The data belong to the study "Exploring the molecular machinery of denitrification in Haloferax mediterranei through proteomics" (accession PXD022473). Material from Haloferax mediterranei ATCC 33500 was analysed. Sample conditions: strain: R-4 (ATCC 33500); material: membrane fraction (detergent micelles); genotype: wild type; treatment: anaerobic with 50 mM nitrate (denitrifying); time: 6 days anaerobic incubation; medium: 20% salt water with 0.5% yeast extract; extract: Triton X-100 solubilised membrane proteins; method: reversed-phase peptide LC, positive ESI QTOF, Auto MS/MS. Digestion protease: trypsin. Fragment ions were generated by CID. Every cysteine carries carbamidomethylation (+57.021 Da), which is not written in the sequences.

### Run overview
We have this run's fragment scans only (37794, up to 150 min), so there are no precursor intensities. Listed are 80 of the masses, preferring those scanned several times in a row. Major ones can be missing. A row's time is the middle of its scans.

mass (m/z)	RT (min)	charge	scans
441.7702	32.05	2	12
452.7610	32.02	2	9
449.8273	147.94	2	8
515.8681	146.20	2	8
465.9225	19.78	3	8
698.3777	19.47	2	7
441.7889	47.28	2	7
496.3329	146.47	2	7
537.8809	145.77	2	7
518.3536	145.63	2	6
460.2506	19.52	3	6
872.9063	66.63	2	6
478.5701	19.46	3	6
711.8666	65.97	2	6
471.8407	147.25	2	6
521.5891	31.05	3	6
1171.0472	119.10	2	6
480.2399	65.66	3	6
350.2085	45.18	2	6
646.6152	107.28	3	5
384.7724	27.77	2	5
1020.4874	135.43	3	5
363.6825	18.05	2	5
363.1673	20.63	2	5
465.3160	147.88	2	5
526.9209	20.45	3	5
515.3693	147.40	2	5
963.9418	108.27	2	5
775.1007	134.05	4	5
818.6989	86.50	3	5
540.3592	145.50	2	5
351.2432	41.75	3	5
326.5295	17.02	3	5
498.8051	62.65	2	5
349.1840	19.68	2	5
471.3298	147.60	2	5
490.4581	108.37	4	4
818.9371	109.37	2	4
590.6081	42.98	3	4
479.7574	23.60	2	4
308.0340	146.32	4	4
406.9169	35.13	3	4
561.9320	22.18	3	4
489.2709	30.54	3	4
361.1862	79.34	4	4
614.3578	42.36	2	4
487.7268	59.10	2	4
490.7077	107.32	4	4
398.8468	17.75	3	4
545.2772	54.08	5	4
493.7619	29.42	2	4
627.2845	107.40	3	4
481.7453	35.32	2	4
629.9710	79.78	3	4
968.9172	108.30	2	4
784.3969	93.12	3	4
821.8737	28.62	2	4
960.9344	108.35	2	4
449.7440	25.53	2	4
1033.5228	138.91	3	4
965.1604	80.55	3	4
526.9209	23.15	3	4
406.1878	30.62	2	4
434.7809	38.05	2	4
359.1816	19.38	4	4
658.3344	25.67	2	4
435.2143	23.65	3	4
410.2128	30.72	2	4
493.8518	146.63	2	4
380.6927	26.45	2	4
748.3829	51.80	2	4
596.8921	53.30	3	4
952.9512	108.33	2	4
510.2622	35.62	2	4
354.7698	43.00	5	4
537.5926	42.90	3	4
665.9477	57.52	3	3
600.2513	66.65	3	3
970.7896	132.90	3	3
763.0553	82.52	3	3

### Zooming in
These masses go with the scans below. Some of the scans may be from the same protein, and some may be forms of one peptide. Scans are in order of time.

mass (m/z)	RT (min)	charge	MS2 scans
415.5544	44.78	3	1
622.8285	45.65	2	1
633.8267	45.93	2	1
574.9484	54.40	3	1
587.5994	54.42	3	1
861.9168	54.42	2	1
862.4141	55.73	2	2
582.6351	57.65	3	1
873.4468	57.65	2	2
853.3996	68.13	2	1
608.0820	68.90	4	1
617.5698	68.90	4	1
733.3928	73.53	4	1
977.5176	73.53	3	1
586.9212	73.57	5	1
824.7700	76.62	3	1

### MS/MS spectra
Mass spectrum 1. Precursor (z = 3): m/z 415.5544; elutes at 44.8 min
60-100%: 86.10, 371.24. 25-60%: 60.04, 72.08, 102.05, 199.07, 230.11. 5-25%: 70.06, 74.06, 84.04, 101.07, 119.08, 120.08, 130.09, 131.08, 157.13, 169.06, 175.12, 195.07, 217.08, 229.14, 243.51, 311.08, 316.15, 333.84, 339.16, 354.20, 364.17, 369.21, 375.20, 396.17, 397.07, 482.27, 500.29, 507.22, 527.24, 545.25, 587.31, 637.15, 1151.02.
Fragment matches:
immonium P 70.06
immonium V 72.08
a1 74.06
immonium E-H2O 84.04
immonium L/I 86.10
immonium Q 101.07
immonium E 102.05
y1 175.12
b2 230.11
int LSD 316.15
y3 371.24
y4-H2O 482.27
b5-H2O 527.24
b5 545.25
y5 587.31
Matches:
1. TQLSDLSEPVR	99%
From: Succinate dehydrogenase (sdhB, I3R8D6)

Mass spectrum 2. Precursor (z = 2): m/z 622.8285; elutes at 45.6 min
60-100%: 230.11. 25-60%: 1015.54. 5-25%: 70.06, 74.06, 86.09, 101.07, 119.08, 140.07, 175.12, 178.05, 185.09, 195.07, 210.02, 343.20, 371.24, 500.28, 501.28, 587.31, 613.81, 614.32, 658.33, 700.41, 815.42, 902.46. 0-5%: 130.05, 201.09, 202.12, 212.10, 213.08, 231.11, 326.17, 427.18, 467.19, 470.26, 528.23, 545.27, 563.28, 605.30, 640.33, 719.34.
Same neutral mass as scan 1, in a different charge state. The peaks in common include that scan's b2, y1, y3 and y5.
Fragment matches:
immonium P 70.06
a1 74.06
immonium L/I 86.09
immonium Q 101.07
y1 175.12
a2 202.12
b2-H2O 212.10
b2-NH3 213.08
b2 230.11
b3-NH3 326.17
b3 343.20
y3 371.24
y4 500.28
b5-NH3 528.23
y5 587.31
precursor-NH3(2+) 614.32
b6-H2O 640.33
b6 658.33
y6 700.41
y7 815.42
y8 902.46
y9 1015.54
Matches:
1. TQLSDLSEPVR	99%
From: Succinate dehydrogenase (sdhB, I3R8D6)

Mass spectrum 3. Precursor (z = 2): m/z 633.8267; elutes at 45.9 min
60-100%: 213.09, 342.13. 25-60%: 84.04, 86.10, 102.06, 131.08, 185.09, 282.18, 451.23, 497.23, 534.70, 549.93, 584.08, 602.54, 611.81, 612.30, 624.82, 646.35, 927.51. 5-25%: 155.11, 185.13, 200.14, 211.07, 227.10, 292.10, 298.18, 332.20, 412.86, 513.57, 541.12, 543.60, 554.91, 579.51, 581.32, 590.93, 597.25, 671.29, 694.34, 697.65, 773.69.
Fragment matches:
immonium E-H2O 84.04
immonium L/I 86.10
immonium E 102.06
b2-NH3 213.09
precursor-H2O(2+) 624.82
Matches:
1. TQLSDLSEPVR plus a sodium ion in place of a proton (+21.982 Da), site not determined	40%
2. other	60%
From: Succinate dehydrogenase (sdhB, I3R8D6), if the peptide is right

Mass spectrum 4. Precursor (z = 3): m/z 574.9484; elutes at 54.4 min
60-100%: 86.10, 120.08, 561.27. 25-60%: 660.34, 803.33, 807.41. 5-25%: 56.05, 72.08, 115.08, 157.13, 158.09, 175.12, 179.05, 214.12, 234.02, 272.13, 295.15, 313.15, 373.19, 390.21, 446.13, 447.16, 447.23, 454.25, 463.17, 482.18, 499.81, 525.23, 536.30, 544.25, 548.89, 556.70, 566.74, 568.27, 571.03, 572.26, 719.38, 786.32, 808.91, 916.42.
Fragment matches:
immonium V 72.08
immonium L/I 86.10
immonium F 120.08
y1 175.12
y5-H2O(2+) 272.13
y3-NH3 373.19
y3 390.21
y4 447.23
y5-NH3 544.25
y5 561.27
y6 660.34
b8 803.33
y7 807.41
b9 916.42
Matches:
1. QAICGSDALFVNGSQR	90%
From: Succinate dehydrogenase (sdhB, I3R8D6)

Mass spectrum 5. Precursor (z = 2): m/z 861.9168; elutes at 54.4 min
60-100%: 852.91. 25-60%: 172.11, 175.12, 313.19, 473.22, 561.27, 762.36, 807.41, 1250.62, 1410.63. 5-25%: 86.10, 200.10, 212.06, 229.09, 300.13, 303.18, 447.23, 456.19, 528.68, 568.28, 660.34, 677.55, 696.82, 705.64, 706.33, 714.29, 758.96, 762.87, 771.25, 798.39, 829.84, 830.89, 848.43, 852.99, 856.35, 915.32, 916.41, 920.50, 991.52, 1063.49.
Same neutral mass as scan 4, at another charge and at about the same time. Shared peaks include scan 4's b9, y1, y4, y5, y6 and y7.
Fragment matches:
immonium L/I 86.10
a2 172.11
y1 175.12
b2 200.10
y2 303.18
b3 313.19
y4 447.23
b4-NH3 456.19
b4 473.22
y5 561.27
y6 660.34
y13-H2O(2+) 696.82
b7-H2O 714.29
y14(2+) 762.36
y7 807.41
precursor-H2O(2+) 852.91
b9 916.41
y8 920.50
y9 991.52
b10 1063.49
y12 1250.62
y13 1410.63
Matches:
1. QAICGSDALFVNGSQR	99%
From: Succinate dehydrogenase (sdhB, I3R8D6)

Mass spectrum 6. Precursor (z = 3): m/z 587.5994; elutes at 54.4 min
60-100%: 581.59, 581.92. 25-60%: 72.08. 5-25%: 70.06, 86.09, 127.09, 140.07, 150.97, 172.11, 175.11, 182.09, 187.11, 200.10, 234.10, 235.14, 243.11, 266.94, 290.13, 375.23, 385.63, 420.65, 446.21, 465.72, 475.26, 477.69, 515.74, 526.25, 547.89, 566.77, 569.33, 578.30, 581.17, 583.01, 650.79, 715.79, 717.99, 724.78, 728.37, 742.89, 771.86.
Fragment matches:
immonium V 72.08
a2 172.11
b2-H2O 182.09
precursor-H2O(3+) 581.59
precursor-NH3(3+) 581.92
y13-H2O(2+) 715.79
Matches:
1. QAICGSDALFVNGSQR, carrying a potassium ion in place of a proton (+37.956 Da) at an undetermined site	40%
2. other	60%
From: Succinate dehydrogenase (sdhB, I3R8D6), if the peptide is right

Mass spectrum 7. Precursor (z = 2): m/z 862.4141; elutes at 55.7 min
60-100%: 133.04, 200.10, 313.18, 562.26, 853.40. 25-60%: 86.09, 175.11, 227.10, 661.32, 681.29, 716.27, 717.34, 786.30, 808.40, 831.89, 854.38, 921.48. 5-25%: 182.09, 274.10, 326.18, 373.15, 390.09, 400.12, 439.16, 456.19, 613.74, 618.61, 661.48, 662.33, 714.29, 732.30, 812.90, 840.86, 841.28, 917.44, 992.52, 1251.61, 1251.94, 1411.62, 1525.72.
Against scan 4, the neutral mass is about 0.99 Da heavier. Moved by the same mass: scan 4's y5 to 562.26, y6 to 661.32, y7 to 808.40.
Fragment matches:
immonium L/I 86.09
immonium C(cam) 133.04
b2-H2O 182.09
b2 200.10
int SDA 274.10
b3 313.18
b4-NH3 456.19
y5 562.26
y6 661.32
b7-H2O 714.29
b7 732.30
b8-NH3 786.30
y7 808.40
precursor-H2O(2+) 853.40
y8 921.48
y9 992.52
y12 1251.61
y13 1411.62
Matches:
1. QAICGSDALFVN[+0.9840]GSQR	75%
2. QAICGSDALFVNGSQ[+0.9840]R	15%
These differ only in where the modification sits.
From: Succinate dehydrogenase (sdhB, I3R8D6)

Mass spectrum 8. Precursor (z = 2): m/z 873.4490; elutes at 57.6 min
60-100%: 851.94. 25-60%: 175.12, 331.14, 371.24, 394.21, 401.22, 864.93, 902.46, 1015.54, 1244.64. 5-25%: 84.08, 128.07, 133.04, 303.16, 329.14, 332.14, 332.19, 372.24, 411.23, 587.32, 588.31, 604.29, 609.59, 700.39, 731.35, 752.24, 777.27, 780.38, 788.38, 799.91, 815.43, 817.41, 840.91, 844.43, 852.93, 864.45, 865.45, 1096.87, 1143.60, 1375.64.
Compared with scan 2, the neutral mass is about 501.24 Da heavier. Shared peaks include scan 2's y1, y3, y5, y7, y8 and y9. Moved by the same mass: scan 2's b2 to 731.35 (b6 here), b3 to 844.43 (b7 here).
Fragment matches:
immonium C(cam) 133.04
y1 175.12
b3 331.14
int CK[+43.0058] 332.14
y3 371.24
y5 587.32
y6 700.39
b6 731.35
y13(2+) 788.38
y7 815.43
b7 844.43
precursor-H2O(2+) 864.45
precursor-NH3(2+) 864.93
y8 902.46
y9 1015.54
y10 1143.60
y11 1244.64
b12 1375.64
Matches:
1. LGCK[+43.0058]TQLSDLSEPVR	85%
2. other	15%
From: Succinate dehydrogenase (sdhB, I3R8D6)

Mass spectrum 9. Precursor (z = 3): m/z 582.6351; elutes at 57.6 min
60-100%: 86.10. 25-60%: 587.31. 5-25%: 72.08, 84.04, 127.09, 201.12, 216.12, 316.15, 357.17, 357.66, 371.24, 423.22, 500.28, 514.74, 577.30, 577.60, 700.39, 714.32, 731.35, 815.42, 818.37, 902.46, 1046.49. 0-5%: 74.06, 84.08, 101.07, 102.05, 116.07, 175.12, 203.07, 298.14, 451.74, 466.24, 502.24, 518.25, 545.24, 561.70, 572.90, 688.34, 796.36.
Fragment matches:
immonium V 72.08
immonium L/I 86.10
y1 175.12
int LS 201.12
int SD 203.07
int LSD-H2O 298.14
int LSD 316.15
b6-H2O(2+) 357.17
b6-NH3(2+) 357.66
y3 371.24
y8(2+) 451.74
b8(2+) 466.24
y4 500.28
b4 502.24
b9-H2O(2+) 514.74
y5 587.31
b12(2+) 688.34
y6 700.39
b6-NH3 714.32
b6 731.35
y7 815.42
y8 902.46
b9 1046.49
Matches:
1. LGCK[+43.0058]TQLSDLSEPVR	50%
2. [+43.0058]-LGCKTQLSDLSEPVR	40%
3. other	10%
These differ only in where the modification sits.
From: Succinate dehydrogenase (sdhB, I3R8D6)

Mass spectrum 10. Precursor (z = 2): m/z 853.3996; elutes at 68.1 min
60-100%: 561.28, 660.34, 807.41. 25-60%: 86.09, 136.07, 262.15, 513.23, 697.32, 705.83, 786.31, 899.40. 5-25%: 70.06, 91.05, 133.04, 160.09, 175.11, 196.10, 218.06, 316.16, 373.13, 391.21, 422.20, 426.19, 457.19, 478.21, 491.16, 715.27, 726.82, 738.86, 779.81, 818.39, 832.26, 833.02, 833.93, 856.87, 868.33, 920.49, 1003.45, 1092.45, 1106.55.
Relative to scan 5, the neutral mass is about 17.03 Da lighter. Recurring here: that scan's y5, y6, y7 and y8.
Fragment matches:
immonium L/I 86.09
immonium C(cam) 133.04
int CG 218.06
y5 561.28
y6 660.34
y13(2+) 705.83
b7 715.27
b8 786.31
y7 807.41
b9 899.40
y8 920.49
y10 1106.55
Matches:
1. [-17.0265]-QAICGSDALFVNGSQR	90%
From: Succinate dehydrogenase (sdhB, I3R8D6)

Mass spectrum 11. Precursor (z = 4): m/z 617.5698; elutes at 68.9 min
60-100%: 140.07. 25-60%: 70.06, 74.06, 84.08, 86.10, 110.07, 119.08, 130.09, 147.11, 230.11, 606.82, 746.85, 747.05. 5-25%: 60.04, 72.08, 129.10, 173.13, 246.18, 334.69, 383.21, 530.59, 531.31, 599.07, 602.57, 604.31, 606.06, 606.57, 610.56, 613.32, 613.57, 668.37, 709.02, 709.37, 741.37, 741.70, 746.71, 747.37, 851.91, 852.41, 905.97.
Fragment matches:
immonium S 60.04
immonium P 70.06
immonium V 72.08
y1(2+) 74.06
immonium K-NH3 84.08
immonium L/I 86.10
immonium H 110.07
y1-H2O 129.10
y1-NH3 130.09
y1 147.11
y3(2+) 173.13
b2 230.11
y2 246.18
y6(2+) 334.69
y7(2+) 383.21
y5 531.31
precursor-NH3(4+) 613.32
precursor-NH3(4+) 13C 613.57
y6 668.37
y19(3+) 709.02
b20(3+) 741.37
y20(3+) 746.71
b13(2+) 746.85
y20(3+) 13C 747.05
b15(2+) 851.91
b15(2+) 13C 852.41
Matches:
1. TQLSDLSEPVRVEPLPHADVVK and a calcium ion in place of two protons (+37.947 Da), position not fixed by the fragments	40%
2. other	60%
From: Succinate dehydrogenase (sdhB, I3R8D6), if the peptide is right

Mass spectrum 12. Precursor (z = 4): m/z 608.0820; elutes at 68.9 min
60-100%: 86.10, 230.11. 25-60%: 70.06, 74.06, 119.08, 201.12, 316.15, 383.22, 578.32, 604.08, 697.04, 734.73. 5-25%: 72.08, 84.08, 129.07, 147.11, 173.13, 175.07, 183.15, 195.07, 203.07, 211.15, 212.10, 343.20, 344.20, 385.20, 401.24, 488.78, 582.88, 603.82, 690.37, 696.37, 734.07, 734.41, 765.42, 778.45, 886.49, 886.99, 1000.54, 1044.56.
Fragment matches:
immonium P 70.06
immonium V 72.08
y1(2+) 74.06
immonium K-NH3 84.08
immonium L/I 86.10
y1 147.11
y3(2+) 173.13
int SD-CO 175.07
int LS 201.12
int SD 203.07
b2-H2O 212.10
b2 230.11
int LSD 316.15
b3 343.20
y7(2+) 383.22
precursor-NH3(4+) 603.82
y19(3+) 696.37
y20(3+) 734.07
y7 765.42
y14(2+) 778.45
y16(2+) 886.49
y16(2+) 13C 886.99
y18(2+) 1000.54
Matches:
1. TQLSDLSEPVRVEPLPHADVVK	90%
From: Succinate dehydrogenase (sdhB, I3R8D6)

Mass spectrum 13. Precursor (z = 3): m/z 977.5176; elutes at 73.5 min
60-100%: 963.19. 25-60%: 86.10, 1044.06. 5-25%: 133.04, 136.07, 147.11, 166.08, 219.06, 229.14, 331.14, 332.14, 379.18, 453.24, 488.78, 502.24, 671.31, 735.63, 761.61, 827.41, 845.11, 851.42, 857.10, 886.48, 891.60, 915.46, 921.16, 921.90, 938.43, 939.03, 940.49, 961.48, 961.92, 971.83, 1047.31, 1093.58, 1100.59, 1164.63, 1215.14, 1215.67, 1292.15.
Fragment matches:
immonium L/I 86.10
immonium C(cam) 133.04
y1 147.11
b3 331.14
b4 502.24
b7-NH3 827.41
y16(2+) 886.48
precursor-NH3(3+) 971.83
y19(2+) 1044.06
y20(2+) 1100.59
y21(2+) 1164.63
y22(2+) 1215.14
Matches:
1. LGCK[+43.0058]TQLSDLSEPVRVEPLPHADVVK	40%
2. other	60%
From: Succinate dehydrogenase (sdhB, I3R8D6), if the peptide is right

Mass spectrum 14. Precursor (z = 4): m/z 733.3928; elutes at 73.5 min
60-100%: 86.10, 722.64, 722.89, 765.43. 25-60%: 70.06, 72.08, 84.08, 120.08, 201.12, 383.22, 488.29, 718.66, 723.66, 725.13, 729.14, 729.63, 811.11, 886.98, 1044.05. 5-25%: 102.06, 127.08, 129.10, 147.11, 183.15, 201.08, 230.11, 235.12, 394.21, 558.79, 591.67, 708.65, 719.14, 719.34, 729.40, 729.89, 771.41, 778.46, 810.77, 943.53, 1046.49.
Fragment matches:
immonium P 70.06
immonium V 72.08
immonium K-NH3 84.08
immonium L/I 86.10
immonium E 102.06
y1 147.11
y7(2+) 383.22
y9(2+) 488.29
precursor-NH3(4+) 729.14
y7 765.43
y14(2+) 778.46
y19(2+) 1044.05
b9 1046.49
Matches:
1. LGCK[+43.0058]TQLSDLSEPVRVEPLPHADVVK	25%
2. [+43.0058]-LGCKTQLSDLSEPVRVEPLPHADVVK	10%
3. other	65%
These differ only in where the modification sits.
From: Succinate dehydrogenase (sdhB, I3R8D6), if the peptide is right

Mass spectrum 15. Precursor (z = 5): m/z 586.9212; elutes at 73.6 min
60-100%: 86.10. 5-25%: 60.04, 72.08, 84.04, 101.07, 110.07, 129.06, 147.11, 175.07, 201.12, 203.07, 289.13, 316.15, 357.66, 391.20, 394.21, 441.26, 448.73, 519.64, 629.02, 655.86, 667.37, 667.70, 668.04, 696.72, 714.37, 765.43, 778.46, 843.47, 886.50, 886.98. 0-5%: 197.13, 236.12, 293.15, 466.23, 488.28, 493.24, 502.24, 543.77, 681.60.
Fragment matches: none made
Matches: no peptide assigned

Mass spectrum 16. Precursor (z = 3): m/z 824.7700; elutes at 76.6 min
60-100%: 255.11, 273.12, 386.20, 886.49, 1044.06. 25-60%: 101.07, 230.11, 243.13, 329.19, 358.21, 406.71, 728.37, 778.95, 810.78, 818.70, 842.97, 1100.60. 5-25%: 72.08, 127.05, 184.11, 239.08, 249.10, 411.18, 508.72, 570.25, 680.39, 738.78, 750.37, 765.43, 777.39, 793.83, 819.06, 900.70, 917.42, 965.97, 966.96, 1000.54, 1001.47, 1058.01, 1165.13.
Fragment matches:
immonium V 72.08
immonium Q 101.07
b2-H2O 255.11
b2 273.12
a3 358.21
b3 386.20
b5-H2O 570.25
y12(2+) 680.39
y7 765.43
y15(2+) 842.97
y16(2+) 886.49
b8 917.42
y18(2+) 1000.54
y19(2+) 1044.06
y20(2+) 1100.60
Matches:
1. [+43.0058]-TQLSDLSEPVRVEPLPHADVVK	40%
2. other	60%
From: Succinate dehydrogenase (sdhB, I3R8D6), if the peptide is right

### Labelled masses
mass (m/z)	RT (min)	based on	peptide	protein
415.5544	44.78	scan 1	TQLSDLSEPVR	sdhB
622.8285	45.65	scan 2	TQLSDLSEPVR	sdhB
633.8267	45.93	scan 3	TQLSDLSEPVR with a sodium ion in place of a proton (+21.982 Da) (unlocalised) (only a guess)	sdhB, if the peptide is right
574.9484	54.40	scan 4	QAICGSDALFVNGSQR	sdhB
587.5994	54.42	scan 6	QAICGSDALFVNGSQR with a potassium ion in place of a proton (+37.956 Da) (unlocalised) (only a guess)	sdhB, if the peptide is right
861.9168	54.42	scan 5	QAICGSDALFVNGSQR	sdhB
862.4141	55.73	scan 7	QAICGSDALFVN[+0.9840]GSQR (site uncertain)	sdhB
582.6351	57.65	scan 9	LGCK[+43.0058]TQLSDLSEPVR (site uncertain)	sdhB
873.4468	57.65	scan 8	LGCK[+43.0058]TQLSDLSEPVR	sdhB
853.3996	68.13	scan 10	[-17.0265]-QAICGSDALFVNGSQR	sdhB
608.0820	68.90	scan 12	TQLSDLSEPVRVEPLPHADVVK	sdhB
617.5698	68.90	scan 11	TQLSDLSEPVRVEPLPHADVVK with a calcium ion in place of two protons (+37.947 Da) (unlocalised) (only a guess)	sdhB, if the peptide is right
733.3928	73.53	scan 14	LGCK[+43.0058]TQLSDLSEPVRVEPLPHADVVK (only a guess)	sdhB, if the peptide is right
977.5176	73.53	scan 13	LGCK[+43.0058]TQLSDLSEPVRVEPLPHADVVK (only a guess)	sdhB, if the peptide is right
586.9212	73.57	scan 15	unknown	-
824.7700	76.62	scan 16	[+43.0058]-TQLSDLSEPVRVEPLPHADVVK (only a guess)	sdhB, if the peptide is right

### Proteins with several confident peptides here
- Scans 1, 2, 4, 5, 7, 8, 9, 10 and 12: 4 peptides of Succinate dehydrogenase (sdhB, I3R8D6). These scans cover residues 110-151 of its 293 residues. Scans 3, 6, 11, 13, 14 and 16 may belong here too.